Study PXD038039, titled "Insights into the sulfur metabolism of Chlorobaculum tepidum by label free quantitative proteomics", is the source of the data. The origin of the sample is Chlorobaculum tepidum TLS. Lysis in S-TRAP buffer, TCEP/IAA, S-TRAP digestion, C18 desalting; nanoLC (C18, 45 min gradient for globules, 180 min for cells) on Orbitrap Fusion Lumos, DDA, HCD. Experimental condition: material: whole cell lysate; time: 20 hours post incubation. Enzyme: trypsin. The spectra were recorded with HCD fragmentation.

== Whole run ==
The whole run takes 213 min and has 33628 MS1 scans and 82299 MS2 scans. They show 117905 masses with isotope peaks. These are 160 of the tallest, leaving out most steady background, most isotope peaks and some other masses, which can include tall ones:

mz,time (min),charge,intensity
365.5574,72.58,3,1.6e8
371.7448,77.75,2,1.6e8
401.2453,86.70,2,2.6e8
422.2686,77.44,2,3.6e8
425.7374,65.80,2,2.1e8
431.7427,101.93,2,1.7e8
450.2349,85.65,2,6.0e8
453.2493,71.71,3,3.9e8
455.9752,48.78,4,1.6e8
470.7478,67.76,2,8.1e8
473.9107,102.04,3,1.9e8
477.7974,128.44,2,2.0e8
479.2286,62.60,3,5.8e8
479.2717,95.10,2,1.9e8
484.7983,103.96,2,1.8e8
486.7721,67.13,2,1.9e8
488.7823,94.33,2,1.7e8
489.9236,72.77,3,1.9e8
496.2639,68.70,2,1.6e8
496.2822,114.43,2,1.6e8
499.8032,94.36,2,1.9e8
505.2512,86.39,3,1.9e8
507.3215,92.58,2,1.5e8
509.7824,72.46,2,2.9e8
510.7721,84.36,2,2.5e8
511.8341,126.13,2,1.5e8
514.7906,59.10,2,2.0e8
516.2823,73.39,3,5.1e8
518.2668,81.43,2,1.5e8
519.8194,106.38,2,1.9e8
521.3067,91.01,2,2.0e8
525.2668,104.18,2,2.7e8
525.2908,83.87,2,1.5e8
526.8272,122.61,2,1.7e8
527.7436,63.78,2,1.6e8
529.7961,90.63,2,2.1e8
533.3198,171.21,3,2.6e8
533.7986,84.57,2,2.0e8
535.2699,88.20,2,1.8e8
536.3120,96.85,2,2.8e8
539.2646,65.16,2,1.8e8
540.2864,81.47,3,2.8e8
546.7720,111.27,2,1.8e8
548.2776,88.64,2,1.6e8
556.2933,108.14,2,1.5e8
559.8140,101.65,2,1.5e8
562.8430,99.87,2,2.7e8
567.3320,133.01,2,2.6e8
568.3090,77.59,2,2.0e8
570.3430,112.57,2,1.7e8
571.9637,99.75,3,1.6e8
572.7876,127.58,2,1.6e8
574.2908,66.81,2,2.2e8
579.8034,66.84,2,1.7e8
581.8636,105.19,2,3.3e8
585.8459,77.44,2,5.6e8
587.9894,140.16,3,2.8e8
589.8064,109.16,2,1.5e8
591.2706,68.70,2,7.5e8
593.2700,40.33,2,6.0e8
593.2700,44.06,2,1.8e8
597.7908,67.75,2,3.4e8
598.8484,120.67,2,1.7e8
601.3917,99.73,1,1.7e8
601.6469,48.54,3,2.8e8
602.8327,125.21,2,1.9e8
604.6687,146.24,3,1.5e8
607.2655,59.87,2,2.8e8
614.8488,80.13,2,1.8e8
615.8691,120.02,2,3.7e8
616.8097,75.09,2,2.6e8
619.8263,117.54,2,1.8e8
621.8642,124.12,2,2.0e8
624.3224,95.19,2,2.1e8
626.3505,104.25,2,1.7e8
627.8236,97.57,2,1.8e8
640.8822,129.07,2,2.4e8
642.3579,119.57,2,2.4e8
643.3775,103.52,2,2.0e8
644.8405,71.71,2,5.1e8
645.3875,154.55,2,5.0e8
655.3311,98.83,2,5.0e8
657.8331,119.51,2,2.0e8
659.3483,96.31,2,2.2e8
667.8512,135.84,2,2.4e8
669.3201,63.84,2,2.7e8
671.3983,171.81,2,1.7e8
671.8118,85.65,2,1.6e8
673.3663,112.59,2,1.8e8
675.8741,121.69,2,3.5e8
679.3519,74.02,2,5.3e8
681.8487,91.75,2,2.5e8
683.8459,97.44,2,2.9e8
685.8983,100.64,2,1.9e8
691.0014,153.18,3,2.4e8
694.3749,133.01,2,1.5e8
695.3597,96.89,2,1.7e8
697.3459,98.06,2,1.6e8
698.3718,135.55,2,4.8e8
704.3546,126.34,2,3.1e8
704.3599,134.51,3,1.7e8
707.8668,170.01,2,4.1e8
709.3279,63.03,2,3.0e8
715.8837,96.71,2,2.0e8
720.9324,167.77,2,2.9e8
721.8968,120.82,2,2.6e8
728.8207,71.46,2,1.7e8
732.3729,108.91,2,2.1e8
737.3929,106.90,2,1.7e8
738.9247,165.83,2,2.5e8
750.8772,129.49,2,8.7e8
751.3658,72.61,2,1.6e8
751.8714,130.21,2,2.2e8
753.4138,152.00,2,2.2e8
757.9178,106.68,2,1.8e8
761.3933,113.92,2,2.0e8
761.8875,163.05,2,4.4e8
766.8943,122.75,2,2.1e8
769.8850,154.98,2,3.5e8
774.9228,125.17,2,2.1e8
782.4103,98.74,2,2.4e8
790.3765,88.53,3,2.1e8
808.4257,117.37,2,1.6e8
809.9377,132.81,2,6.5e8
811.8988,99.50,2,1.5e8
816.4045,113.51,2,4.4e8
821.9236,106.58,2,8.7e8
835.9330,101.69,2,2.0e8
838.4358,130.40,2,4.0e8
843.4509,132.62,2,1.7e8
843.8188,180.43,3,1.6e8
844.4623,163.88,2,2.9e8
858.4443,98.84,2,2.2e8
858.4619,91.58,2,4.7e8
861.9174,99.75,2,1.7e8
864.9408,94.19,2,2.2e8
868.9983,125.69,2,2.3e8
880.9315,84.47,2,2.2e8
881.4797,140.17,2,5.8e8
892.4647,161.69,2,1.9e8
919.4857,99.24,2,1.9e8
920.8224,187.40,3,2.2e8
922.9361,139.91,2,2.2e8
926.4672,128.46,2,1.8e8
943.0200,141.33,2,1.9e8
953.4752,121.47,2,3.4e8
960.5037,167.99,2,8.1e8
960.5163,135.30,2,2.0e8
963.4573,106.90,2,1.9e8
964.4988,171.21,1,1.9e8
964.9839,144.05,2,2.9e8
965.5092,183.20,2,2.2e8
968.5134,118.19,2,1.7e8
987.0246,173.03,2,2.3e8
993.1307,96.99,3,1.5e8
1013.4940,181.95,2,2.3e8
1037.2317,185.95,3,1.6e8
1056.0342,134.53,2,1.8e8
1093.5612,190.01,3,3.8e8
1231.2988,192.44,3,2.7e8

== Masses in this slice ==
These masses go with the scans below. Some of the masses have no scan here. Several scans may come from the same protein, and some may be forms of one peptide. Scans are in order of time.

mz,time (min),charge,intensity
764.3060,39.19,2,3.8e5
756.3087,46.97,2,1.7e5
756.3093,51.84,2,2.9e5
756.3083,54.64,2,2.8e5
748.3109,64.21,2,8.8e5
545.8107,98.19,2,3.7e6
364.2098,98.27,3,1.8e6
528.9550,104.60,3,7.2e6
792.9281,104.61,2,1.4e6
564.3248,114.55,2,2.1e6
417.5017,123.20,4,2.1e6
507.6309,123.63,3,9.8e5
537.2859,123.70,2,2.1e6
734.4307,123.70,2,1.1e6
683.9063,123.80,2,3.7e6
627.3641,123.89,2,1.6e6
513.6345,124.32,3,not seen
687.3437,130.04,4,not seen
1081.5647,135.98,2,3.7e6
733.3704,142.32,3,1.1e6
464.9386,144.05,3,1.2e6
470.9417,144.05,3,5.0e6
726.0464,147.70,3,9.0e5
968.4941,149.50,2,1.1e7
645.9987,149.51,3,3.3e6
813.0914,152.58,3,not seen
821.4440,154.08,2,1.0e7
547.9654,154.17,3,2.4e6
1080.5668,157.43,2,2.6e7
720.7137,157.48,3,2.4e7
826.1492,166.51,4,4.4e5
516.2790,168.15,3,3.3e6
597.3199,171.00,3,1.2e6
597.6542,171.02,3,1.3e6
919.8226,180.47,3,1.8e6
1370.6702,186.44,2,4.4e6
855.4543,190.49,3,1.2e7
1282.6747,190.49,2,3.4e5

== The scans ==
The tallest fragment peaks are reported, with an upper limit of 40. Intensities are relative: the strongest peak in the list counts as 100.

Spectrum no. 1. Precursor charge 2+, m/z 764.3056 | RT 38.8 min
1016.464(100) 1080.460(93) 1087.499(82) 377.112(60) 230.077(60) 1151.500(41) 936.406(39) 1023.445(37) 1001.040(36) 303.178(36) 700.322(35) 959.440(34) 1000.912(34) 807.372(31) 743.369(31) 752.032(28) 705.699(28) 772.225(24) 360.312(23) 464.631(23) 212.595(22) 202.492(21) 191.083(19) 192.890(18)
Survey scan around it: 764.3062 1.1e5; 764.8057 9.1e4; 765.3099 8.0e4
Peaks accounted for: 303.18 [y_2 +QR]; 807.37 [y_6]; 936.41 [y_7 +E]; 1023.45 [y_8 +S]; 1080.46 [y_9 +G]; 1151.50 [y_10 +A]; 230.08 [b_2 +DN]; 377.11 [b_3 +M(ox)]; 743.37 [y_6-64]; 959.44 [y_8-64]; 1016.46 [y_9-64]; 1087.50 [y_10-64]
Sequence: DNM(ox)AGSEEEM(ox)VQR
Posterior probability: 99%

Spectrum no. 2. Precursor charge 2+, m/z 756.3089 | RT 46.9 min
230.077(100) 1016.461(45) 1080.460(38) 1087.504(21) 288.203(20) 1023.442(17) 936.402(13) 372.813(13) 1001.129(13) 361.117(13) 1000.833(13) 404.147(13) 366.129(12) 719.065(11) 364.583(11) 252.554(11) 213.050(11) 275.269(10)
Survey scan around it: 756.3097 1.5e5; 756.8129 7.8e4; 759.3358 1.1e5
Relative to scan 1, the neutral mass is about 15.99 Da lighter. Recurring here: that scan's b_2, y_7, y_8 and y_9. Moved by the same mass: scan 1's b_3 to 361.12.
Peaks accounted for: 936.40 [y_7]; 1023.44 [y_8 +S]; 1080.46 [y_9 +G]; 230.08 [b_2 +DN]; 361.12 [b_3 +M]; 1016.46 [y_9-64]; 1087.50 [y_10-64]; 213.05 [b_2-17]
Sequence: DNMAGSEEEM(ox)VQR
Posterior probability: 90%

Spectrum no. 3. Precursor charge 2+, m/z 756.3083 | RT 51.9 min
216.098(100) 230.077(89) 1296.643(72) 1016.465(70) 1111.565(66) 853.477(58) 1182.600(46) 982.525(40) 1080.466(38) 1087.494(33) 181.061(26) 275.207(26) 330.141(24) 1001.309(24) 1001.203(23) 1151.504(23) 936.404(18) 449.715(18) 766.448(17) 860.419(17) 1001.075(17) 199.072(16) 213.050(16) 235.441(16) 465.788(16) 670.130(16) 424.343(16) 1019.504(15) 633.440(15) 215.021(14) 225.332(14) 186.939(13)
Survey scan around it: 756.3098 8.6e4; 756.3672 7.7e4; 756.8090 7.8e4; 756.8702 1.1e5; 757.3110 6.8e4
The same precursor as scan 2, but 5 min later. Recurring here: that scan's b_2, y_7 and y_9.
Peaks accounted for: 936.40 [y_7]; 1080.47 [y_9 +GS]; 1151.50 [y_10 +A]; 230.08 [b_2 +DN]; 1016.47 [y_9-64]; 213.05 [b_2-17]
Sequence: DNMAGSEEEM(ox)VQR
Posterior probability: 90%

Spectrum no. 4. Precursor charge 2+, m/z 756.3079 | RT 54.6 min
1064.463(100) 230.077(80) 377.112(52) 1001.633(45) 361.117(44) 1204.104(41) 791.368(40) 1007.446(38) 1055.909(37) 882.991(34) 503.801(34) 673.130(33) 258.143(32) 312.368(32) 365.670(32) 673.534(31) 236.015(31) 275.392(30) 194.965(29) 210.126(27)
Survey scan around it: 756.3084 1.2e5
Relative to scan 1, this peptide measures about 16.00 Da lighter. Shared peaks include scan 1's b_2 and b_3. Moved by the same mass: scan 1's y_6 to 791.37, y_8 to 1007.45, y_9 to 1064.46.
Peaks accounted for: 791.37 [y_6]; 1007.45 [y_8 +SE]; 1064.46 [y_9 +G]; 230.08 [b_2 +DN]; 377.11 [b_3 +M(ox)]
Sequence: DNM(ox)AGSEEEMVQR
Posterior probability: 90%

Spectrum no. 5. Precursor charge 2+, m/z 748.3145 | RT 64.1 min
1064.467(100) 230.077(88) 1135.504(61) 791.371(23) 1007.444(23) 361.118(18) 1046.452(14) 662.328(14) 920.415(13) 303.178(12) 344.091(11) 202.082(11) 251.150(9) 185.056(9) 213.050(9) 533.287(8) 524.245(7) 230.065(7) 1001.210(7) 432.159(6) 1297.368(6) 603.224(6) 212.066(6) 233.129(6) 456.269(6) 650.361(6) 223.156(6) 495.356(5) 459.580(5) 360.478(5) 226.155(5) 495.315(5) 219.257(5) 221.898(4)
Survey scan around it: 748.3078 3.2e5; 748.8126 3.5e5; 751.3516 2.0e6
Against scan 4, this peptide measures about 15.99 Da lighter. The peaks in common include scan 4's b_2, y_6, y_8 and y_9. Moved by the same mass: scan 4's b_3 to 361.12.
Peaks accounted for: 303.18 [y_2 +QR]; 533.29 [y_4 +MV]; 662.33 [y_5 +E]; 791.37 [y_6 +E]; 920.42 [y_7 +E]; 1007.44 [y_8 +S]; 1064.47 [y_9 +G]; 1135.50 [y_10 +A]; 230.08 [b_2 +DN]; 361.12 [b_3 +M]; 432.16 [b_4 +A]; 1046.45 [y_9-18]; 212.07 [b_2-18]; 213.05 [b_2-17]; 344.09 [b_3-17]; 202.08 [a_2]
Sequence: DNMAGSEEEMVQR
Posterior probability: 99%

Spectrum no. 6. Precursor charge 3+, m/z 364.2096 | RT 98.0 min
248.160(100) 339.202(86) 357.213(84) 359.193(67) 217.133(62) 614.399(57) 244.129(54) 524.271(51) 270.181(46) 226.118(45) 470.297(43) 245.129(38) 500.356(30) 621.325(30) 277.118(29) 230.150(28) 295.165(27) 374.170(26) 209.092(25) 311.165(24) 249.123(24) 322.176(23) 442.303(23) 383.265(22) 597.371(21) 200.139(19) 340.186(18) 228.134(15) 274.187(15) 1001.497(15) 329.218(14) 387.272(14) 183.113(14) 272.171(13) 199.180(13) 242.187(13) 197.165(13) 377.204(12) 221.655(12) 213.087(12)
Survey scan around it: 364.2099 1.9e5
Peaks accounted for: 248.16 [y_2 +TK]; 377.20 [y_3 +E]; 524.27 [y_4 +F]; 621.33 [y_5 +P]; 311.17 [y_5^2]; 244.13 [b_2 +DK]; 357.21 [b_3 +L]; 470.30 [b_4 +I]; 230.15 [y_2-18]; 359.19 [y_3-18]; 226.12 [b_2-18]; 339.20 [b_3-18]; 340.19 [b_3-17]; 329.22 [a_3]; 442.30 [a_4]; 217.13 [int. PF-28]; 242.19 [int. KL]; 245.13 [int. PF]; 249.12 [int. FE-28]; 277.12 [int. FE]; 374.17 [int. PFE]
Sequence: DKLIPFETK
Posterior probability: 99%

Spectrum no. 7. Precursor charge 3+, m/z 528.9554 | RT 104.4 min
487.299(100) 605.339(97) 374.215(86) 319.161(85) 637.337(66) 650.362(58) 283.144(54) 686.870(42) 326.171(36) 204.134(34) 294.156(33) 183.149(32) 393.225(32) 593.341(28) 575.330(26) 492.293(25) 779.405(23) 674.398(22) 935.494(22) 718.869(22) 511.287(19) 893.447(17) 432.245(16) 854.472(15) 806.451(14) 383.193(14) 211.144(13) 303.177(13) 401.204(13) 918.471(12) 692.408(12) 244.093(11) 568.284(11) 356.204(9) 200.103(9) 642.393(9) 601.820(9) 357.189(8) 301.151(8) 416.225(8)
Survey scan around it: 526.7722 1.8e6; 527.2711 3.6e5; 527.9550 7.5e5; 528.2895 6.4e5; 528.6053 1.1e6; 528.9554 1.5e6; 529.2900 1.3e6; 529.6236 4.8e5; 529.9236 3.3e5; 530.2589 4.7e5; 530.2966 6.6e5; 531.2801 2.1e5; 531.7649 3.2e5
Peaks accounted for: 303.18 [y_2 +QR]; 374.22 [y_3 +A]; 487.30 [y_4 +L]; 650.36 [y_5 +Y]; 779.41 [y_6 +E]; 893.45 [y_7 +N]; 294.16 [b_3 +GVH]; 393.23 [b_4 +V]; 492.29 [b_5 +V]; 593.34 [b_6 +T]; 692.41 [b_7 +V]; 806.45 [b_8 +N]; 935.49 [b_9 +E]; 356.20 [y_3-18]; 357.19 [y_3-17]; 575.33 [b_6-18]; 674.40 [b_7-18]; 918.47 [b_9-17]; 200.10 [int. AQ]; 244.09 [int. NE]
Sequence: GVHVVTVNEYLAQR
Posterior probability: 99%

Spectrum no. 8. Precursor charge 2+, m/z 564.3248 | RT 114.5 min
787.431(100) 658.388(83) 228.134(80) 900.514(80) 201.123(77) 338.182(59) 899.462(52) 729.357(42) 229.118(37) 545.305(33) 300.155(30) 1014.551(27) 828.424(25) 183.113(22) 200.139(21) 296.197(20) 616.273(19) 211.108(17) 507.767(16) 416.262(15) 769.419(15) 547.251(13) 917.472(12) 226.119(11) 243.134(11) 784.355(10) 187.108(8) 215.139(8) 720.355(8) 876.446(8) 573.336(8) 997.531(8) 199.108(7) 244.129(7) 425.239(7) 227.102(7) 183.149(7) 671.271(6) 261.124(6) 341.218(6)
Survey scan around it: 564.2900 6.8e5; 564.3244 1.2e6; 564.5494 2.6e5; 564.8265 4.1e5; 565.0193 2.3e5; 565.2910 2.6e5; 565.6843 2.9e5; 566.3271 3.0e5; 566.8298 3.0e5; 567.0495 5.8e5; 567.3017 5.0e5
Peaks accounted for: 416.26 [y_3 +QLR]; 545.31 [y_4 +E]; 658.39 [y_5 +L]; 787.43 [y_6 +E]; 900.51 [y_7 +I]; 1014.55 [y_8 +N]; 228.13 [b_2 +LN]; 341.22 [b_3 +I]; 769.42 [y_6-18]; 997.53 [y_8-17]; 211.11 [b_2-17]; 200.14 [a_2]; 215.14 [int. IE-28]; 243.13 [int. IE]
Sequence: LNIELEQLR
Posterior probability: 99%
Apparently also in the isolation window: DIAVLYDYR [z=2] - 229.12 [b_2]; 300.16 [b_3]; 338.18 [y_2]; 616.27 [y_4]; 729.36 [y_5]; 828.42 [y_6]; 899.46 [y_7]

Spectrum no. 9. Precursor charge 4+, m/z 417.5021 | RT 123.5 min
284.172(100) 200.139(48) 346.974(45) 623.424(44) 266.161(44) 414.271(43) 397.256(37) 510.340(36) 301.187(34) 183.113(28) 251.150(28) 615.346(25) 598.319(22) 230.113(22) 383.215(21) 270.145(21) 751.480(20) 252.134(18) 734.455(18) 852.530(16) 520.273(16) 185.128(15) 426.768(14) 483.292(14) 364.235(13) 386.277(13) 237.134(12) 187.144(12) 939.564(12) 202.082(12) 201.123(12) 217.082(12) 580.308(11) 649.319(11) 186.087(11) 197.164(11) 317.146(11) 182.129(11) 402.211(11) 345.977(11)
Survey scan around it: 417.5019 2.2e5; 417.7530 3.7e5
Peaks accounted for: 284.17 [y_2 +HK]; 397.26 [y_3 +I]; 510.34 [y_4 +L]; 623.42 [y_5 +L]; 751.48 [y_6 +Q]; 852.53 [y_7 +T]; 426.77 [y_7^2]; 939.56 [y_8 +S]; 200.14 [b_2 +KA]; 301.19 [b_3 +T]; 414.27 [b_4 +L]; 615.35 [b_6 +SN]; 266.16 [y_2-18]; 734.46 [y_6-17]; 182.13 [b_2-18]; 183.11 [b_2-17]; 483.29 [b_5-18]; 598.32 [b_6-17]; 386.28 [a_4]; 201.12 [int. LS]; 202.08 [int. SN]; 230.11 [int. TQ]; 251.15 [int. IH]; 317.15 [int. STQ]; 364.24 [int. LIH]
Sequence: KATLSNLSTQLLIHK
Posterior probability: 99%

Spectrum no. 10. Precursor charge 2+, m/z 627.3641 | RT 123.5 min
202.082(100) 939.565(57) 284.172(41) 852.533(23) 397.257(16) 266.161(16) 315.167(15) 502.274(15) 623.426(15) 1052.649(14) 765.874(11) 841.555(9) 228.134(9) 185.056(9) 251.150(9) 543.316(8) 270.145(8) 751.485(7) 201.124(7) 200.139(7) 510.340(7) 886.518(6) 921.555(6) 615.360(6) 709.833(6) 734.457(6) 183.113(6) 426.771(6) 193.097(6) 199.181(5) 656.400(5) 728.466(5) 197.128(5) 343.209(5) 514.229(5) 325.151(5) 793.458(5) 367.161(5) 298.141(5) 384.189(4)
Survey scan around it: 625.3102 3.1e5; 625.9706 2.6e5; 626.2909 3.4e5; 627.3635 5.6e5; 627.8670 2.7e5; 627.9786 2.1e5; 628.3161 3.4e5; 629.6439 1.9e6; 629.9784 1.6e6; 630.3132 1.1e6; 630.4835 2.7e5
Compared with scan 9, this peptide measures about 413.27 Da lighter. Shared peaks include that scan's y_2, y_3, y_4, y_5, y_6, y_7, y_7^2 and y_8. Shifted by that mass: scan 9's b_6 to 202.08 (b_2 here).
Peaks accounted for: 284.17 [y_2 +HK]; 397.26 [y_3 +I]; 510.34 [y_4 +L]; 623.43 [y_5 +L]; 751.49 [y_6 +Q]; 852.53 [y_7 +T]; 426.77 [y_7^2]; 939.57 [y_8 +S]; 1052.65 [y_9 +L]; 202.08 [b_2 +SN]; 315.17 [b_3 +L]; 266.16 [y_2-18]; 734.46 [y_6-17]; 921.56 [y_8-18]; 185.06 [b_2-17]; 298.14 [b_3-17]; 384.19 [b_4-18]; 183.11 [int. LS-18]; 200.14 [int. NL-28]; 201.12 [int. LS]; 228.13 [int. NL]; 251.15 [int. IH]
Sequence: SNLSTQLLIHK
Posterior probability: 99%

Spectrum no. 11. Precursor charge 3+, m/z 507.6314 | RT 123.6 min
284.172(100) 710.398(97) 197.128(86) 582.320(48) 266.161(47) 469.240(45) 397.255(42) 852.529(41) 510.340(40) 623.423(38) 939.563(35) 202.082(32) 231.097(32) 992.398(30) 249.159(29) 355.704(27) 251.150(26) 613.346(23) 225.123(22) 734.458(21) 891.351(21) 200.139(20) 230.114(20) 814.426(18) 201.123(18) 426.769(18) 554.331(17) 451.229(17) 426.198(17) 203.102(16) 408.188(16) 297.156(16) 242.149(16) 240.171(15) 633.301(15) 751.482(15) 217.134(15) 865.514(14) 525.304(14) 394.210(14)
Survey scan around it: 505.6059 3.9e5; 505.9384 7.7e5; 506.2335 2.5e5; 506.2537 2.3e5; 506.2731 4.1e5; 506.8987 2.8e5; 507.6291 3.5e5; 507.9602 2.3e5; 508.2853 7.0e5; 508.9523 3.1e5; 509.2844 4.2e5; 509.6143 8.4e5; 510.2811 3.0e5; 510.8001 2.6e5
Relative to scan 9, this peptide measures about 146.11 Da lighter. The peaks in common include that scan's y_2, y_3, y_4, y_5, y_6, y_7, y_7^2 and y_8. Moved by the same mass: scan 9's b_6 to 469.24 (b_5 here).
Peaks accounted for: 284.17 [y_2 +HK]; 397.26 [y_3 +I]; 510.34 [y_4 +L]; 623.42 [y_5 +L]; 751.48 [y_6 +Q]; 852.53 [y_7 +T]; 426.77 [y_7^2]; 939.56 [y_8 +S]; 469.24 [b_5]; 582.32 [b_6 +L]; 266.16 [y_2-18]; 734.46 [y_6-17]; 451.23 [b_5-18]; 240.17 [a_3]; 554.33 [a_6]
Sequence: AT(-h2o)LSNLSTQLLIHK
Posterior probability: 55%
Next best: ATLS(-h2o)NLSTQLLIHK (30%); anything else (15%)
The doubt is over which residue is modified.

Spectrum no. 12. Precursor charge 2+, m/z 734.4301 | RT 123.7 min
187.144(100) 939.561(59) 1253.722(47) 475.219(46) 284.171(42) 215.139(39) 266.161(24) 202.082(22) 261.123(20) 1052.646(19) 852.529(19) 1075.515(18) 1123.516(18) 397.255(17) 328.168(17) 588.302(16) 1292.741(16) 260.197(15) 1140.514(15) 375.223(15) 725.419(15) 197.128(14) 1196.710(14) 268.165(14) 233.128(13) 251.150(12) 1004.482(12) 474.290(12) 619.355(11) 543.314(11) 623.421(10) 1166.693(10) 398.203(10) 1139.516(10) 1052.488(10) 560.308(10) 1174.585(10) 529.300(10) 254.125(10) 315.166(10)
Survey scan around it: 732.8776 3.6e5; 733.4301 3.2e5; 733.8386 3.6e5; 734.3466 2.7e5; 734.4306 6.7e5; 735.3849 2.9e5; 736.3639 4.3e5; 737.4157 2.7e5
Compared with scan 9, the neutral mass is about 199.13 Da lighter. The peaks in common include scan 9's y_2, y_3, y_5, y_7 and y_8. Shifted by that mass: that scan's b_4 to 215.14 (b_2 here).
Peaks accounted for: 284.17 [y_2 +HK]; 397.26 [y_3 +I]; 623.42 [y_5 +LL]; 852.53 [y_7 +TQ]; 939.56 [y_8 +S]; 1052.65 [y_9 +L]; 1166.69 [y_10 +N]; 1253.72 [y_11 +S]; 215.14 [b_2 +TL]; 529.30 [b_5 +SNL]; 266.16 [y_2-18]; 197.13 [b_2-18]; 398.20 [b_4-18]; 187.14 [a_2]; 725.42 [prec-18^2]; 202.08 [int. SN]; 251.15 [int. IH]; 315.17 [int. LSN]
Sequence: TLSNLSTQLLIHK
Posterior probability: 99%

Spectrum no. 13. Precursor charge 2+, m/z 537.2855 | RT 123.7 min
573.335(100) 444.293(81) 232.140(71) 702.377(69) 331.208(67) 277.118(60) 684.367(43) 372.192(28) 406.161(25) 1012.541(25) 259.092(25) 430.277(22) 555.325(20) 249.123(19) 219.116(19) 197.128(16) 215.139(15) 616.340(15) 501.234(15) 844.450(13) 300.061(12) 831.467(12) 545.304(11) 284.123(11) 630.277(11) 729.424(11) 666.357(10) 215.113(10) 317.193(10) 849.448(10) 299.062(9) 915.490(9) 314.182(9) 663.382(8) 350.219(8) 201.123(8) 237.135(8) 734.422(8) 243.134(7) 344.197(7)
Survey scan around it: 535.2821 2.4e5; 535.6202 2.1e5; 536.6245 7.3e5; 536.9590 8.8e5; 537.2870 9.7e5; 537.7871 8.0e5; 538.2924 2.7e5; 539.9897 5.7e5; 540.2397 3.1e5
Peaks accounted for: 232.14 [y_2 +GR]; 331.21 [y_3 +V]; 444.29 [y_4 +I]; 573.34 [y_5 +E]; 702.38 [y_6 +E]; 849.45 [y_7 +F]; 372.19 [b_3 +(pyro)-ELF]; 501.23 [b_4 +E]; 630.28 [b_5 +E]; 215.11 [y_2-17]; 314.18 [y_3-17]; 555.33 [y_5-18]; 684.37 [y_6-18]; 197.13 [a_2]; 344.20 [a_3]; 215.14 [int. EI-28]; 243.13 [int. EI]; 249.12 [int. FE-28]; 259.09 [int. EE]; 277.12 [int. FE]; 406.16 [int. FEE]
Sequence: (pyro)-ELFEEIVGR
Posterior probability: 75%
Next best: anything else (25%)

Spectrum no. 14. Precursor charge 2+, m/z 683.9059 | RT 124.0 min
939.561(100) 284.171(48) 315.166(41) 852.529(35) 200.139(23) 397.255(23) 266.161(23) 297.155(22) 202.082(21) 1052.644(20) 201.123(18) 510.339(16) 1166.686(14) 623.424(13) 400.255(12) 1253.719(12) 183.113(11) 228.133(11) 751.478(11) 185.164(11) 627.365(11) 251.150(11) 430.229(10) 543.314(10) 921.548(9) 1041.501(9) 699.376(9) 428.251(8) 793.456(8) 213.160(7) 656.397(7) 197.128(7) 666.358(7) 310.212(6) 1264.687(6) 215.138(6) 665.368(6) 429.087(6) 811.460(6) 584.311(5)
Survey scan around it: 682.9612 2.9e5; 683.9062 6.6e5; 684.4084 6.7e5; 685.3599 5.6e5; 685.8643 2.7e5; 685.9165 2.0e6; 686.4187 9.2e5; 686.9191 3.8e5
Against scan 12, this peptide measures about 101.05 Da lighter. Recurring here: scan 12's y_2, y_3, y_5, y_7, y_8, y_9, y_10 and y_11. Moved by the same mass: that scan's b_5 to 428.25 (b_4 here).
Peaks accounted for: 284.17 [y_2 +HK]; 397.26 [y_3 +I]; 510.34 [y_4 +L]; 623.42 [y_5 +L]; 751.48 [y_6 +Q]; 852.53 [y_7 +T]; 939.56 [y_8 +S]; 1052.64 [y_9 +L]; 1166.69 [y_10 +N]; 1253.72 [y_11 +S]; 627.37 [y_11^2]; 201.12 [b_2 +LS]; 315.17 [b_3 +N]; 428.25 [b_4 +L]; 266.16 [y_2-18]; 921.55 [y_8-18]; 183.11 [b_2-18]; 297.16 [b_3-18]; 400.26 [a_4]; 200.14 [int. NL-28]; 202.08 [int. SN]; 228.13 [int. NL]; 251.15 [int. IH]; 430.23 [int. LSTQ]
Sequence: LSNLSTQLLIHK
Posterior probability: 99%

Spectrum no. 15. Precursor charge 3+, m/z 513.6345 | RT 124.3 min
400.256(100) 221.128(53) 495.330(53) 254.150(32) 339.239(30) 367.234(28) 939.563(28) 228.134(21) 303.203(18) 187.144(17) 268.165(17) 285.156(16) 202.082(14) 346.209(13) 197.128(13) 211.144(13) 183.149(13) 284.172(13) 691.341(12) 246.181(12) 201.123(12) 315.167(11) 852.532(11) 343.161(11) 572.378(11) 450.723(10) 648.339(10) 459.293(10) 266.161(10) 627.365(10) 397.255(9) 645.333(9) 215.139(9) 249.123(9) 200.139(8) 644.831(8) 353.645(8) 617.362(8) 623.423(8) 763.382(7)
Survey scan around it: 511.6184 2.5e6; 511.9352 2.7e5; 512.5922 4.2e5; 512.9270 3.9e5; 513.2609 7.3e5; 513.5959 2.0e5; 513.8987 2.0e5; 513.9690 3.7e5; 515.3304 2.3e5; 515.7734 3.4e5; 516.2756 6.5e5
Compared with scan 12, this peptide measures about 71.04 Da heavier. Recurring here: that scan's y_2, y_3, y_5, y_7 and y_8.
Peaks accounted for: 284.17 [y_2 +HK]; 397.26 [y_3 +I]; 623.42 [y_5 +LL]; 852.53 [y_7 +TQ]; 939.56 [y_8 +S]; 627.37 [y_11^2 +SNL]; 266.16 [y_2-18]; 268.17 [b_3-18]
Sequence: ATLSNLSTQLLIHK
Posterior probability: 90%

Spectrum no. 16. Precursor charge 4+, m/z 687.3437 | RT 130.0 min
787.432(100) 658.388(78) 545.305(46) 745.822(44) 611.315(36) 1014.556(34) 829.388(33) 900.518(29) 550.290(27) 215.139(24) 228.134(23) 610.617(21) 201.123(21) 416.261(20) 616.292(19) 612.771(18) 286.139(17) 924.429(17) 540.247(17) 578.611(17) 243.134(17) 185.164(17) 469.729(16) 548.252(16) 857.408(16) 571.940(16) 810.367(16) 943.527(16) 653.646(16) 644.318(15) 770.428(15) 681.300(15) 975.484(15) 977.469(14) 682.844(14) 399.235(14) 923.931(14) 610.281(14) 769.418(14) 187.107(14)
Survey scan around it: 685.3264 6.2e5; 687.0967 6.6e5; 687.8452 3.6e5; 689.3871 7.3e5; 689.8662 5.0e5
Peaks accounted for: 416.26 [y_3 +QLR]; 545.31 [y_4 +E]; 658.39 [y_5 +L]; 787.43 [y_6 +E]; 900.52 [y_7 +I]; 1014.56 [y_8 +N]; 243.13 [b_2 +LE]; 399.24 [b_3 +R]; 611.32 [b_5 +PD]; 829.39 [b_7 +MS]; 548.25 [b_9^2 +HE]; 612.77 [b_10^2 +E]; 681.30 [b_11^2 +H]; 745.82 [b_12^2 +E]; 540.25 [b_13^3 +K]; 653.65 [b_16^3 +LNI]; 769.42 [y_6-18]; 857.41 [b_14-18^2]; 215.14 [a_2]; 682.84 [prec-17^4]; 228.13 [int. LN]; 770.43 [y_6-18 13C]
Sequence: LERPDMSHEEHEKLNIELEQLR with an M+1 precursor
Posterior probability: 80%
Next best: LERPDMSHEEHEKLN(deam)IELEQLR (15%)
The extra dalton could be deamidation or an isotope peak.

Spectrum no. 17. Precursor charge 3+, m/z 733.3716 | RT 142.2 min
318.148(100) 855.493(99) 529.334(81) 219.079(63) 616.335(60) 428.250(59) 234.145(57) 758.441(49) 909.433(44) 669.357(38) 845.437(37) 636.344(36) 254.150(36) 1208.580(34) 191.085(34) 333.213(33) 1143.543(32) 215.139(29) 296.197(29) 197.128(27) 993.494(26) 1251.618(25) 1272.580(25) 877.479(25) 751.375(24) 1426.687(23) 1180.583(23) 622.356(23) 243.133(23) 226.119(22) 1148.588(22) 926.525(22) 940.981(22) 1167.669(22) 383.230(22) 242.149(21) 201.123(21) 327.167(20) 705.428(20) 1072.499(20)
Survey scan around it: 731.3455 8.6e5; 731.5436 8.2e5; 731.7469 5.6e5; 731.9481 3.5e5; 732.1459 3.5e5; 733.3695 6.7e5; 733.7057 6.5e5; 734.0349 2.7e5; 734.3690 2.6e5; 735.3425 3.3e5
Peaks accounted for: no ion series assigned
Sequence: no reliable match

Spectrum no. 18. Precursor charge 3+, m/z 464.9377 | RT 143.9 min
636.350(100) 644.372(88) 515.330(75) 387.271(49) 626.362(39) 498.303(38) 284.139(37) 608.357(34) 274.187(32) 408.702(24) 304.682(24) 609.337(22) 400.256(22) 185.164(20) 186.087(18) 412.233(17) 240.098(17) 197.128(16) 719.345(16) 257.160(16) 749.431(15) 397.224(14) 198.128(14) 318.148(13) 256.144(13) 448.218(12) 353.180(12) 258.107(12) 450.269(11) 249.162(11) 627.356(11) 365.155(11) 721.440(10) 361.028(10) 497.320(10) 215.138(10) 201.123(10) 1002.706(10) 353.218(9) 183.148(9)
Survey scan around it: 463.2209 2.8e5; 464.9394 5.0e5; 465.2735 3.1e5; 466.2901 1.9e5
Peaks accounted for: 274.19 [y_2 +VR]; 387.27 [y_3 +L]; 515.33 [y_4 +Q]; 644.37 [y_5 +E]; 353.22 [b_3 +(pyro)-EIK]; 450.27 [b_4 +P]; 636.35 [b_5 +W]; 749.43 [b_6 +I]; 257.16 [y_2-17]; 497.32 [y_4-18]; 498.30 [y_4-17]; 626.36 [y_5-18]; 197.13 [a_2]; 608.36 [a_5]; 721.44 [a_6]; 240.10 [int. EQ-18]; 256.14 [int. PW-28]; 258.11 [int. EQ]; 284.14 [int. PW]; 397.22 [int. PWI]; 412.23 [int. KPW]
Sequence: (pyro)-EIKPWIEQLVR
Posterior probability: 40%
Next best: anything else (60%)

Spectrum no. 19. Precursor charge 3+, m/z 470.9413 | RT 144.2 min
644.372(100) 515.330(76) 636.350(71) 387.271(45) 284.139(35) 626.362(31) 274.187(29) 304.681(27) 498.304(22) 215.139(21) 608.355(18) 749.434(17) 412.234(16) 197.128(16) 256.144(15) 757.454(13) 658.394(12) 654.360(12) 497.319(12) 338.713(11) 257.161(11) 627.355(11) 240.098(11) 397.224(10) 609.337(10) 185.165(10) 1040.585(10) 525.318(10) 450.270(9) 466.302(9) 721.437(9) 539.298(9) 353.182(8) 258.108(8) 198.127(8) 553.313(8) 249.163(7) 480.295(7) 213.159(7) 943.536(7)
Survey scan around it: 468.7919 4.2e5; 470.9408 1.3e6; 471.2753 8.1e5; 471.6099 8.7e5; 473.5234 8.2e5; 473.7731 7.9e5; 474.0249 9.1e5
Peaks accounted for: 274.19 [y_2 +VR]; 387.27 [y_3 +L]; 515.33 [y_4 +Q]; 644.37 [y_5 +E]; 757.45 [y_6 +I]; 943.54 [y_7 +W]; 1040.59 [y_8 +P]; 654.36 [b_5]; 257.16 [y_2-17]; 497.32 [y_4-18]; 498.30 [y_4-17]; 626.36 [y_5-18]; 450.27 [b_4-18]; 636.35 [b_5-18]; 749.43 [b_6-18]; 215.14 [a_2]; 185.17 [int. LV-28]; 213.16 [int. LV]; 240.10 [int. EQ-18]; 256.14 [int. PW-28]; 258.11 [int. EQ]; 284.14 [int. PW]; 397.22 [int. PWI]; 412.23 [int. KPW]; 525.32 [int. IKPW]
Sequence: EIKPWIEQLVR
Posterior probability: 99%

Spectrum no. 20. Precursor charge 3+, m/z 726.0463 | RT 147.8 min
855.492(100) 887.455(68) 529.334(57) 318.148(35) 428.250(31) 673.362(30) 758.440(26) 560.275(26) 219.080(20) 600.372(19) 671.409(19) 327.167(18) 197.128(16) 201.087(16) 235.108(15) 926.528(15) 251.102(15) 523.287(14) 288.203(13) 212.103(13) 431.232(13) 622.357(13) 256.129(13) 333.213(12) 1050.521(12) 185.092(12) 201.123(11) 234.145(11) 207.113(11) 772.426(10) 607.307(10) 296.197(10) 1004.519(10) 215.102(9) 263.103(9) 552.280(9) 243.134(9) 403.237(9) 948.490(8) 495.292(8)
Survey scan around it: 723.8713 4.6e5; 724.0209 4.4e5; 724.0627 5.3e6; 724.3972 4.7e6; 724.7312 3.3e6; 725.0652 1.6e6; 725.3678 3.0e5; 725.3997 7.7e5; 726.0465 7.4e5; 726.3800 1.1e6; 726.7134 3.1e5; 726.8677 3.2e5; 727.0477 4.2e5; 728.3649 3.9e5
Peaks accounted for: 234.15 [y_2 +SK]; 333.21 [y_3 +V]; 529.33 [y_5 +PV]; 600.37 [y_6 +A]; 671.41 [y_7 +A]; 758.44 [y_8 +S]; 855.49 [y_9 +P]; 428.25 [y_9^2]; 926.53 [y_10 +A]; 219.08 [b_2 +M(ox)A]; 318.15 [b_3 +V]; 431.23 [b_4 +I]; 560.28 [b_5 +E]; 673.36 [b_6 +L]; 772.43 [b_7 +V]; 887.46 [b_8 +D]; 1050.52 [b_9 +Y]; 403.24 [a_4]; 185.09 [int. PS]; 197.13 [int. PV]; 201.09 [int. AE]; 207.11 [int. YA-28]; 215.10 [int. VD]; 235.11 [int. YA]; 243.13 [int. IE]; 256.13 [int. APS]; 296.20 [int. PVV]; 327.17 [int. APSA]; 523.29 [int. PSAAPV]
Sequence: M(ox)AVIELVDYAEAPSAAPVVSK
Posterior probability: 99%

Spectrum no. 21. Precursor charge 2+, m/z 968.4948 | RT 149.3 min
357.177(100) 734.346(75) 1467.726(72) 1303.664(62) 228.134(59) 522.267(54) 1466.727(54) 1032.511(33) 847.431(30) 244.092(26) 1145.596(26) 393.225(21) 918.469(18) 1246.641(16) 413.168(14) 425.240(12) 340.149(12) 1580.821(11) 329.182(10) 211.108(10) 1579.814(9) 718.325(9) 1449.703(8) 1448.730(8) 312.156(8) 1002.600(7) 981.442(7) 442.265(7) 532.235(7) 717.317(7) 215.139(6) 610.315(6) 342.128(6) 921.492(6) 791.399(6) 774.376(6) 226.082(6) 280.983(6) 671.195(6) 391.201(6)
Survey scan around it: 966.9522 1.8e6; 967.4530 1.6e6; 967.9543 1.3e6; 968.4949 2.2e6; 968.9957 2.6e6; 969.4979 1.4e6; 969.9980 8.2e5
Peaks accounted for: 393.23 [y_3 +AFR]; 522.27 [y_4 +E]; 734.35 [y_6 +PD]; 847.43 [y_7 +L]; 918.47 [y_8 +A]; 1032.51 [y_9 +N]; 1145.60 [y_10 +L]; 1246.64 [y_11 +T]; 1303.66 [y_12 +G]; 1466.73 [y_13 +Y]; 1579.81 [y_14 +I]; 228.13 [b_2 +IN]; 357.18 [b_3 +E]; 791.40 [b_7]; 717.32 [y_6-17]; 1448.73 [y_13-18]; 1449.70 [y_13-17]; 211.11 [b_2-17]; 340.15 [b_3-17]; 329.18 [a_3]; 215.14 [int. TL]; 226.08 [int. NE-18]; 244.09 [int. NE]; 342.13 [int. PDE]; 413.17 [int. PDEA]; 1467.73 [y_13 13C]; 1580.82 [y_14 13C]
Sequence: INEIYGTLNALPDEAFR
Posterior probability: 99%

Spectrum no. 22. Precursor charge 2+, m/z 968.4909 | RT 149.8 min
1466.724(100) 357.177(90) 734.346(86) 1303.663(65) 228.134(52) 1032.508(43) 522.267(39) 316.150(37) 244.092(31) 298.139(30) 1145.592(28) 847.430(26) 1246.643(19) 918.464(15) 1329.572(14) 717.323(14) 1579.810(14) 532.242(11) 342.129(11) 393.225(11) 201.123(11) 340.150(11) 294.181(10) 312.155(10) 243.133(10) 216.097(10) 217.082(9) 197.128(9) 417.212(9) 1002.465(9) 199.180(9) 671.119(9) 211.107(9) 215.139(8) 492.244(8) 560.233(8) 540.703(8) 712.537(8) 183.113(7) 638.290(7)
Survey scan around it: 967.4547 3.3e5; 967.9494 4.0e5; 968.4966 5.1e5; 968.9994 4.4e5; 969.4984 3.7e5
Same precursor as scan 21. Recurring here: scan 21's y_7, y_8, y_9, y_10, y_11, y_12, y_13 and y_14.
Peaks accounted for: 393.23 [y_3 +AFR]; 522.27 [y_4 +E]; 734.35 [y_6 +PD]; 847.43 [y_7 +L]; 918.46 [y_8 +A]; 1032.51 [y_9 +N]; 1145.59 [y_10 +L]; 1246.64 [y_11 +T]; 1303.66 [y_12 +G]; 1466.72 [y_13 +Y]; 1579.81 [y_14 +I]; 228.13 [b_2 +IN]; 357.18 [b_3 +E]; 717.32 [y_6-17]; 211.11 [b_2-17]; 340.15 [b_3-17]; 197.13 [int. TL-18]; 215.14 [int. TL]; 216.10 [int. NE-28]; 243.13 [int. EI]; 244.09 [int. NE]; 342.13 [int. PDE]; 560.23 [int. PDEAF]
Sequence: INEIYGTLNALPDEAFR
Posterior probability: 99%

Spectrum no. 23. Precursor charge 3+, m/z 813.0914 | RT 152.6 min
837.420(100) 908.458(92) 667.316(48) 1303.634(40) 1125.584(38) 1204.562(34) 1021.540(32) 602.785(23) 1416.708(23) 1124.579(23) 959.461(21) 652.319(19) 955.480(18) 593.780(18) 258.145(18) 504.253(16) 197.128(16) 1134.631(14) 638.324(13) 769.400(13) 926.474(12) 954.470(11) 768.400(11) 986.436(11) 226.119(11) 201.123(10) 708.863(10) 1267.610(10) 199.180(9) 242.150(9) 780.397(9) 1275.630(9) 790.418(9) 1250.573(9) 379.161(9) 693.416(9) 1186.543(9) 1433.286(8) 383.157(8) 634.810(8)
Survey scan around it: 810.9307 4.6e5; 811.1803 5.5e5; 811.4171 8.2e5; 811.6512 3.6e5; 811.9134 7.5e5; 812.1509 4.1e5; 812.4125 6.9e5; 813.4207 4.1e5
Peaks accounted for: 504.25 [y_4]; 667.32 [y_5 +Y]; 780.40 [y_6 +L]; 837.42 [y_7 +G]; 908.46 [y_8 +A]; 1021.54 [y_9 +L]; 1134.63 [y_10 +I]; 197.13 [b_2 +PV]; 959.46 [b_8]; 1204.56 [b_11 +STG]; 602.79 [b_11^2]; 1303.63 [b_12 +V]; 652.32 [b_12^2]; 1416.71 [b_13 +I]; 708.86 [b_13^2]; 1186.54 [b_11-18]; 593.78 [b_11-18^2]; 1275.63 [a_12]; 201.12 [int. LS]; 242.15 [int. LAG]; 258.15 [int. GLS]
Sequence: PVYEYHGLSTGVILAGLYSNQR
Posterior probability: 90%

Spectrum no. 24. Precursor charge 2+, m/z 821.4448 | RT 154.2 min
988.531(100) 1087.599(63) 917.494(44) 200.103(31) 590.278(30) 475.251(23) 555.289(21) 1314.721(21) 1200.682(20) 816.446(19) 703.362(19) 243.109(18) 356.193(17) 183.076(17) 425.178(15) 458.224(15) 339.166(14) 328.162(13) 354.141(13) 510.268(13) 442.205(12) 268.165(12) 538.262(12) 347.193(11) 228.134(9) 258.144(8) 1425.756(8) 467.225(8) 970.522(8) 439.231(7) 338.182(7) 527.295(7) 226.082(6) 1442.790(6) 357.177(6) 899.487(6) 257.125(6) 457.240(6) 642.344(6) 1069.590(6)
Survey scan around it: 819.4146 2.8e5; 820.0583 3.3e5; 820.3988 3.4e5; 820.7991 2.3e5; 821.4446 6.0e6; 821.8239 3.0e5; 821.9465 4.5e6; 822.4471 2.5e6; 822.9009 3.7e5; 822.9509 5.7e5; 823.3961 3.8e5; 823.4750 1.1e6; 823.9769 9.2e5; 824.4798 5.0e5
Peaks accounted for: 347.19 [y_3 +AEK]; 475.25 [y_4 +Q]; 590.28 [y_5 +D]; 703.36 [y_6 +L]; 816.45 [y_7 +L]; 917.49 [y_8 +T]; 988.53 [y_9 +A]; 1087.60 [y_10 +V]; 1200.68 [y_11 +L]; 1314.72 [y_12 +N]; 1442.79 [y_13 +Q]; 200.10 [b_2 +AQ]; 328.16 [b_3 +Q]; 442.21 [b_4 +N]; 555.29 [b_5 +L]; 258.14 [y_2-18]; 457.24 [y_4-18]; 458.22 [y_4-17]; 899.49 [y_8-18]; 970.52 [y_9-18]; 1069.59 [y_10-18]; 1425.76 [y_13-17]; 183.08 [b_2-17]; 425.18 [b_4-17]; 538.26 [b_5-17]; 527.30 [a_5]; 228.13 [int. NL]; 243.11 [int. QN]; 257.13 [int. QQ]; 356.19 [int. QNL]; 357.18 [int. LDQ]
Sequence: AQQNLVATLLDQAEK
Posterior probability: 99%

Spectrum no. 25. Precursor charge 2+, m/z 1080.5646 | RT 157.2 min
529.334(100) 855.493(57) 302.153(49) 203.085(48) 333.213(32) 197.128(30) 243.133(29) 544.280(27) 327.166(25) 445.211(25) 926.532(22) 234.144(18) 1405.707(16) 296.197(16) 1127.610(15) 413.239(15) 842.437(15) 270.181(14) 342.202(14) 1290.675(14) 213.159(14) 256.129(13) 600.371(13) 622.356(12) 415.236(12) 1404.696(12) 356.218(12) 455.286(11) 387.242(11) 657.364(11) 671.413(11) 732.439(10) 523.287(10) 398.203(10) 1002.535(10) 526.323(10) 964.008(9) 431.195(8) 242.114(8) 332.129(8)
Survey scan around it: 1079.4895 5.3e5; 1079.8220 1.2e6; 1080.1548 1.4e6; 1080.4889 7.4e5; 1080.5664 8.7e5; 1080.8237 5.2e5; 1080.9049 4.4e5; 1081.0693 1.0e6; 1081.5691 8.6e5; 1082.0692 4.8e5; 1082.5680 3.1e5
Against scan 20, this peptide measures about 16.00 Da lighter. Shared peaks include scan 20's y_2, y_3, y_5, y_6, y_7, y_9 and y_10. Shifted by that mass: that scan's b_3 to 302.15, b_4 to 415.24, b_5 to 544.28, b_6 to 657.36.
Peaks accounted for: 234.14 [y_2 +SK]; 333.21 [y_3 +V]; 529.33 [y_5 +PV]; 600.37 [y_6 +A]; 671.41 [y_7 +A]; 855.49 [y_9 +PS]; 926.53 [y_10 +A]; 1404.70 [y_14]; 203.09 [b_2 +MA]; 302.15 [b_3 +V]; 415.24 [b_4 +I]; 544.28 [b_5 +E]; 657.36 [b_6 +L]; 387.24 [a_4]; 197.13 [int. PV]; 213.16 [int. VI]; 243.13 [int. IE]; 256.13 [int. APS]; 296.20 [int. PVV]; 327.17 [int. APSA]; 342.20 [int. VIE]; 356.22 [int. IEL]; 413.24 [int. AVIE]; 455.29 [int. VIEL]; 523.29 [int. PSAAPV]; 1405.71 [y_14 13C]
Sequence: MAVIELVDYAEAPSAAPVVSK
Posterior probability: 99%

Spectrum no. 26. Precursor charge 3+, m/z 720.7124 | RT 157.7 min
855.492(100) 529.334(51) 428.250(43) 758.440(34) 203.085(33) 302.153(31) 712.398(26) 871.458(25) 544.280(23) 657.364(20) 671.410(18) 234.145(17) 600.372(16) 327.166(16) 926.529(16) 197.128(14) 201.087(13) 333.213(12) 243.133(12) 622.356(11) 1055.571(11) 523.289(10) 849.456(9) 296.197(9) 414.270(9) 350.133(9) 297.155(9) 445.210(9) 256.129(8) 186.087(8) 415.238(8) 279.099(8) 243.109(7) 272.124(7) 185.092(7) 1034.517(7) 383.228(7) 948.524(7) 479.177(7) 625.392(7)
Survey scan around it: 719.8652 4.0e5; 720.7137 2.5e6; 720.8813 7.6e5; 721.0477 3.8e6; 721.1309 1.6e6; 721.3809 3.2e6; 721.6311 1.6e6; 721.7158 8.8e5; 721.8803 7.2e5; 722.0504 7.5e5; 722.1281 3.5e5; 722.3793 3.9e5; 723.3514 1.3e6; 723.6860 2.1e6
Same neutral mass as scan 25, at another charge. Shared peaks include that scan's b_6, y_2, y_3, y_5, y_6, y_7, y_9 and y_10.
Peaks accounted for: 234.15 [y_2 +SK]; 333.21 [y_3 +V]; 529.33 [y_5 +PV]; 600.37 [y_6 +A]; 671.41 [y_7 +A]; 758.44 [y_8 +S]; 855.49 [y_9 +P]; 428.25 [y_9^2]; 926.53 [y_10 +A]; 1055.57 [y_11 +E]; 203.09 [b_2 +MA]; 302.15 [b_3 +V]; 415.24 [b_4 +I]; 544.28 [b_5 +E]; 657.36 [b_6 +L]; 871.46 [b_8 +VD]; 1034.52 [b_9 +Y]; 414.27 [y_4-18]; 185.09 [int. PS]; 197.13 [int. PV]; 201.09 [int. AE]; 243.13 [int. IE]; 256.13 [int. APS]; 272.12 [int. AEA]; 279.10 [int. DY]; 296.20 [int. PVV]; 327.17 [int. APSA]; 350.13 [int. DYA]; 383.23 [int. PVVS]; 479.18 [int. DYAE]; 523.29 [int. PSAAPV]
Sequence: MAVIELVDYAEAPSAAPVVSK
Posterior probability: 99%

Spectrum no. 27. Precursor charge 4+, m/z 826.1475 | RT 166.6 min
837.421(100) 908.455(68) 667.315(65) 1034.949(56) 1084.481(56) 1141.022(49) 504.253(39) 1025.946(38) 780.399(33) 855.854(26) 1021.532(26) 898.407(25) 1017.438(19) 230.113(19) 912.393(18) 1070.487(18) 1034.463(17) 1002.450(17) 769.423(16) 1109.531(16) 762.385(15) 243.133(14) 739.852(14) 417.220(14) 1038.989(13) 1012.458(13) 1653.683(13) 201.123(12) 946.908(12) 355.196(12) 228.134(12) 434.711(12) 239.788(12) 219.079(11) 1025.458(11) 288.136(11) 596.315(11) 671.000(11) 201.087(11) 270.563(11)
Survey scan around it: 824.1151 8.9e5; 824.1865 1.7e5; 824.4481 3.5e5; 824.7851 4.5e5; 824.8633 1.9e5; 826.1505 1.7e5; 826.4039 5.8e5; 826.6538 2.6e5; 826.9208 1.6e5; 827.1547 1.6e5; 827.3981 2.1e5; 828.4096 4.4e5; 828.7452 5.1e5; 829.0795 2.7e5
Peaks accounted for: 417.22 [y_3 +NQR]; 504.25 [y_4 +S]; 667.32 [y_5 +Y]; 780.40 [y_6 +L]; 837.42 [y_7 +G]; 908.46 [y_8 +A]; 1653.68 [b_12]; 855.85 [b_13^2 +G]; 912.39 [b_14^2 +L]; 1034.95 [b_17^2 +STG]; 1084.48 [b_18^2 +V]; 1141.02 [b_19^2 +I]; 762.39 [y_6-18]; 946.91 [b_15-18^2]; 1025.95 [b_17-18^2]; 219.08 [a_2]; 201.12 [int. LS]
Sequence: DMEWM(ox)RPVYEYHGLSTGVILAGLYSNQR
Posterior probability: 45%
Next best: DM(ox)EWMRPVYEYHGLSTGVILAGLYSNQR (45%)
The doubt is over which residue is modified.

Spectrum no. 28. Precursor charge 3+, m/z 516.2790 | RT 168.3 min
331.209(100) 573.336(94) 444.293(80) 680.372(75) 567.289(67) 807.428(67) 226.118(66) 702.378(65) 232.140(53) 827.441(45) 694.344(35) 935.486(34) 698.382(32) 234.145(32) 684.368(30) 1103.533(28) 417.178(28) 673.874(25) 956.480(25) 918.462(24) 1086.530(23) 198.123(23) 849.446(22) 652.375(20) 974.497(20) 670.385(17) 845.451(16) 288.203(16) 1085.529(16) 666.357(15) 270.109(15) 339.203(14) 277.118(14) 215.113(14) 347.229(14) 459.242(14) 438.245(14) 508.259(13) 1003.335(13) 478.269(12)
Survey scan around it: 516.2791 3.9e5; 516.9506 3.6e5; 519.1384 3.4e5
Peaks accounted for: 232.14 [y_2 +GR]; 331.21 [y_3 +V]; 444.29 [y_4 +I]; 573.34 [y_5 +E]; 702.38 [y_6 +E]; 849.45 [y_7 +F]; 673.87 [y_11^2]; 698.38 [b_6]; 845.45 [b_7 +F]; 974.50 [b_8 +E]; 1103.53 [b_9 +E]; 215.11 [y_2-17]; 684.37 [y_6-18]; 438.25 [b_4-18]; 567.29 [b_5-18]; 680.37 [b_6-18]; 827.44 [b_7-18]; 956.48 [b_8-18]; 1085.53 [b_9-18]; 670.39 [a_6]; 277.12 [int. FE]
Sequence: EAVRELFEEIVGR
Posterior probability: 99%

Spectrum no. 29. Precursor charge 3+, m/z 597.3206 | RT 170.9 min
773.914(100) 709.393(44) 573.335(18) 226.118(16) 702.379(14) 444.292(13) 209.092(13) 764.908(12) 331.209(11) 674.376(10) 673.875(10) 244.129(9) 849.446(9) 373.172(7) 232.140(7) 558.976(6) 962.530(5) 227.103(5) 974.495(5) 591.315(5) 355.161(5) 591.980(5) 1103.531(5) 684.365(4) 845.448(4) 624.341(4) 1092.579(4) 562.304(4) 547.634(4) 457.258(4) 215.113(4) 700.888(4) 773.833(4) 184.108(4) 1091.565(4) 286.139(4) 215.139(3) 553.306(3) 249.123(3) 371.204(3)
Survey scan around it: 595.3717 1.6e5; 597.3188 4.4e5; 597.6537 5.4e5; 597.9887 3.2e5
Against scan 28, this peptide measures about 243.12 Da heavier. Recurring here: scan 28's y_2, y_3, y_4, y_5, y_6, y_7 and y_11^2.
Peaks accounted for: 232.14 [y_2 +GR]; 331.21 [y_3 +V]; 444.29 [y_4 +I]; 573.34 [y_5 +E]; 702.38 [y_6 +E]; 849.45 [y_7 +F]; 962.53 [y_8 +L]; 1091.57 [y_9 +E]; 624.34 [y_10^2 +R]; 673.88 [y_11^2 +V]; 709.39 [y_12^2 +A]; 773.91 [y_13^2 +E]; 558.98 [y_14^3 +K]; 244.13 [b_2 +DK]; 373.17 [b_3 +E]; 215.11 [y_2-17]; 684.37 [y_6-18]; 764.91 [y_13-18^2]; 226.12 [b_2-18]; 227.10 [b_2-17]; 355.16 [b_3-18]; 591.32 [prec-18^3]; 674.38 [y_11^2 13C]
Sequence: DKEAVRELFEEIVGR
Posterior probability: 99%

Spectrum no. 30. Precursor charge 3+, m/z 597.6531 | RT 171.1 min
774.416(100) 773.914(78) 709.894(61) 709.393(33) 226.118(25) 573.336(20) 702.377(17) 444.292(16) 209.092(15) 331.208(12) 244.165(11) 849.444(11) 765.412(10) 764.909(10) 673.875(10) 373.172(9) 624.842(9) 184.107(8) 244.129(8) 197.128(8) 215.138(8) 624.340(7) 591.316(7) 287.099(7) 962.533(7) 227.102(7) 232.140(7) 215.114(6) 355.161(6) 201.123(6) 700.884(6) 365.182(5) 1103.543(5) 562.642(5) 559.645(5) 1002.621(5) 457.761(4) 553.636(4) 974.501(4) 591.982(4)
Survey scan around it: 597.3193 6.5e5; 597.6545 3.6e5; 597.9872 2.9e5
Peaks accounted for: 232.14 [y_2 +GR]; 331.21 [y_3 +V]; 444.29 [y_4 +I]; 573.34 [y_5 +E]; 702.38 [y_6 +E]; 849.44 [y_7 +F]; 962.53 [y_8 +L]; 624.34 [y_10^2 +RE]; 673.88 [y_11^2 +V]; 709.39 [y_12^2 +A]; 773.91 [y_13^2 +E]; 244.13 [b_2 +DK]; 373.17 [b_3 +E]; 215.11 [y_2-17]; 700.88 [y_12-17^2]; 764.91 [y_13-18^2]; 226.12 [b_2-18]; 227.10 [b_2-17]; 355.16 [b_3-18]; 591.32 [prec-18^3]; 624.84 [y_10^2 13C]; 709.89 [y_12^2 13C]; 765.41 [y_13-18^2 13C]; 774.42 [y_13^2 13C]
Sequence: DKEAVRELFEEIVGR with an M+1 precursor
Posterior probability: 99%

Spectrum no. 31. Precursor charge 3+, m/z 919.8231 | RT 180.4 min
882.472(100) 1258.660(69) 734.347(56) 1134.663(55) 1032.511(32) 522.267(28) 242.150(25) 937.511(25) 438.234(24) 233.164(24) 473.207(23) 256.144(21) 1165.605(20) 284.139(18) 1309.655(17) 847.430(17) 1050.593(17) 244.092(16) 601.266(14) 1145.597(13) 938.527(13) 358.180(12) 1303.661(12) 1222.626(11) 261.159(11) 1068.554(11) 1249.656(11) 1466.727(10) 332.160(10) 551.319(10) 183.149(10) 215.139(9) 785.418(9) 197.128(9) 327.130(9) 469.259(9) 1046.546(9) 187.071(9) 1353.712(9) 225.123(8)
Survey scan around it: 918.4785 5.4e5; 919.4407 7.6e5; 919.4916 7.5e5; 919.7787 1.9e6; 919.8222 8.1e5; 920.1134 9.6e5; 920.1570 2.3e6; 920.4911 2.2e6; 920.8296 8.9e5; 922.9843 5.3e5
Relative to scan 21, the neutral mass is about 821.47 Da heavier. The peaks in common include that scan's y_4, y_6, y_7, y_9, y_10, y_12 and y_13.
Peaks accounted for: 522.27 [y_4]; 734.35 [y_6 +PD]; 847.43 [y_7 +L]; 1032.51 [y_9 +NA]; 1145.60 [y_10 +L]; 1303.66 [y_12 +GT]; 1466.73 [y_13 +Y]; 1046.55 [y_18^2]; 1258.66 [y_22^2]; 242.15 [b_2 +IQ]; 1249.66 [y_22-18^2]; 225.12 [b_2-17]
Sequence: IQPIVDRINEIYGTLNALPDEAFR
Posterior probability: 90%
Apparently also in the isolation window: FLNETPM(ox)LDQLESGPWPSFISGFK [z=3] - 261.16 [b_2]; 438.23 [y_4]; 551.32 [y_5]; 785.42 [y_7]; 882.47 [y_8]; 1068.55 [y_9]; 1165.61 [y_10]; 1222.63 [y_11]; 1309.66 [y_12]

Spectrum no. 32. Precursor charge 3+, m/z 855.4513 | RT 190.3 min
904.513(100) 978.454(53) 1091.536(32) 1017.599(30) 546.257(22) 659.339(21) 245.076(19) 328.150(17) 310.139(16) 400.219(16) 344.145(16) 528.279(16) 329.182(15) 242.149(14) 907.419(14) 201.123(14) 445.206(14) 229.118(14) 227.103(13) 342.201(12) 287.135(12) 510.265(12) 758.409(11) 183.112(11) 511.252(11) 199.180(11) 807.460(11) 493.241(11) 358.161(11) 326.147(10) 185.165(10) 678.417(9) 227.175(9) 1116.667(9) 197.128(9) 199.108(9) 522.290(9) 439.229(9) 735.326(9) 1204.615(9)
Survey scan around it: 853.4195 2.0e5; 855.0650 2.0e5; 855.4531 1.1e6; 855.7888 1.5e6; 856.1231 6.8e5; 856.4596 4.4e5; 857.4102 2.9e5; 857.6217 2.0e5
Peaks accounted for: 678.42 [y_6]; 807.46 [y_7 +E]; 904.51 [y_8 +P]; 1017.60 [y_9 +L]; 1116.67 [y_10 +V]; 735.33 [b_6]; 907.42 [b_8 +TA]; 978.45 [b_9 +A]; 1091.54 [b_10 +I]; 1204.62 [b_11 +L]; 445.21 [b_8-18^2]; 199.11 [int. PE-28]; 199.18 [int. IL-28]; 201.12 [int. LD-28]; 227.10 [int. PE]; 227.18 [int. IL]; 229.12 [int. LD]; 245.08 [int. DE]; 310.14 [int. PET-18]; 328.15 [int. PET]; 342.20 [int. ILD]; 344.15 [int. DEV]; 358.16 [int. LDE]; 546.26 [int. PETFA]; 659.34 [int. PETFAL]
Sequence: NKYEEATAAILDEVLPETFALVK
Posterior probability: 90%

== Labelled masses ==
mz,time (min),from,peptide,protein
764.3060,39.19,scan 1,DNM(ox)AGSEEEM(ox)VQR,secA
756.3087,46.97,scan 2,DNMAGSEEEM(ox)VQR,secA
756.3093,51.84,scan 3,DNMAGSEEEM(ox)VQR,secA
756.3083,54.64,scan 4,DNM(ox)AGSEEEMVQR,secA
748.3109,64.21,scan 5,DNMAGSEEEMVQR,secA
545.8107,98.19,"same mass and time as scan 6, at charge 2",DKLIPFETK,secA
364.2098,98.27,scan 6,DKLIPFETK,secA
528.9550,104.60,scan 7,GVHVVTVNEYLAQR,secA
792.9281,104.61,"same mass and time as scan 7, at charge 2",GVHVVTVNEYLAQR,secA
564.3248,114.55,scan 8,LNIELEQLR,secA
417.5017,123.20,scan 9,KATLSNLSTQLLIHK,rplQ
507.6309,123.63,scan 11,AT(-h2o)LSNLSTQLLIHK (site uncertain),rplQ
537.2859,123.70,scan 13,(pyro)-ELFEEIVGR (uncertain),"rplQ, if the peptide is right"
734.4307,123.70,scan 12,TLSNLSTQLLIHK,rplQ
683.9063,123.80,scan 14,LSNLSTQLLIHK,rplQ
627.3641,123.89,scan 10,SNLSTQLLIHK,rplQ
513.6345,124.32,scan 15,ATLSNLSTQLLIHK,rplQ
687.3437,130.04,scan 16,LERPDMSHEEHEKLNIELEQLR with an M+1 precursor (uncertain),secA
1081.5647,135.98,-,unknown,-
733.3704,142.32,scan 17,unknown,-
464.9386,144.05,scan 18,(pyro)-EIKPWIEQLVR (only a guess),"secA, if the peptide is right"
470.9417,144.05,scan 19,EIKPWIEQLVR,secA
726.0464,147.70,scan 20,M(ox)AVIELVDYAEAPSAAPVVSK,rplQ
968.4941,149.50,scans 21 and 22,INEIYGTLNALPDEAFR,secA
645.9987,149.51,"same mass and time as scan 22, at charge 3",INEIYGTLNALPDEAFR,secA
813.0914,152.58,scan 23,PVYEYHGLSTGVILAGLYSNQR,secA
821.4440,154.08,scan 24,AQQNLVATLLDQAEK,secA
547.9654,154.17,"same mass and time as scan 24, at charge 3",AQQNLVATLLDQAEK,secA
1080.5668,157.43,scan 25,MAVIELVDYAEAPSAAPVVSK,rplQ
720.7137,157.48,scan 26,MAVIELVDYAEAPSAAPVVSK,rplQ
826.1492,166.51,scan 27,DMEWM(ox)RPVYEYHGLSTGVILAGLYSNQR (site uncertain),secA
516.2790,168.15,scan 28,EAVRELFEEIVGR,rplQ
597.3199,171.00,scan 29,DKEAVRELFEEIVGR,rplQ
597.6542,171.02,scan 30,DKEAVRELFEEIVGR with an M+1 precursor,rplQ
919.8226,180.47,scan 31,IQPIVDRINEIYGTLNALPDEAFR,secA
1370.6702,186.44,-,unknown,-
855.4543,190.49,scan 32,NKYEEATAAILDEVLPETFALVK,secA
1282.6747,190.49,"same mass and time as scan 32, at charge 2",NKYEEATAAILDEVLPETFALVK,secA

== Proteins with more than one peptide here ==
- Scans 1, 2, 3, 4, 5, 6, 7, 8, 16, 19, 21, 22, 23, 24, 27, 31 and 32: 12 peptides of Protein translocase subunit SecA (secA, Q8KD18). These scans cover residues 20-43, 55-63, 71-115, 181-222, 245-257 and 296-321 of its 1031 residues. Scan 18 may belong here too.
- Scans 9, 10, 11, 12, 14, 15, 20, 25, 26, 28, 29 and 30: 8 peptides of Large ribosomal subunit protein bL17 (rplQ, Q8KAJ9). These scans cover residues 18-32, 72-86 and 110-130 of its 157 residues. Scan 13 may belong here too.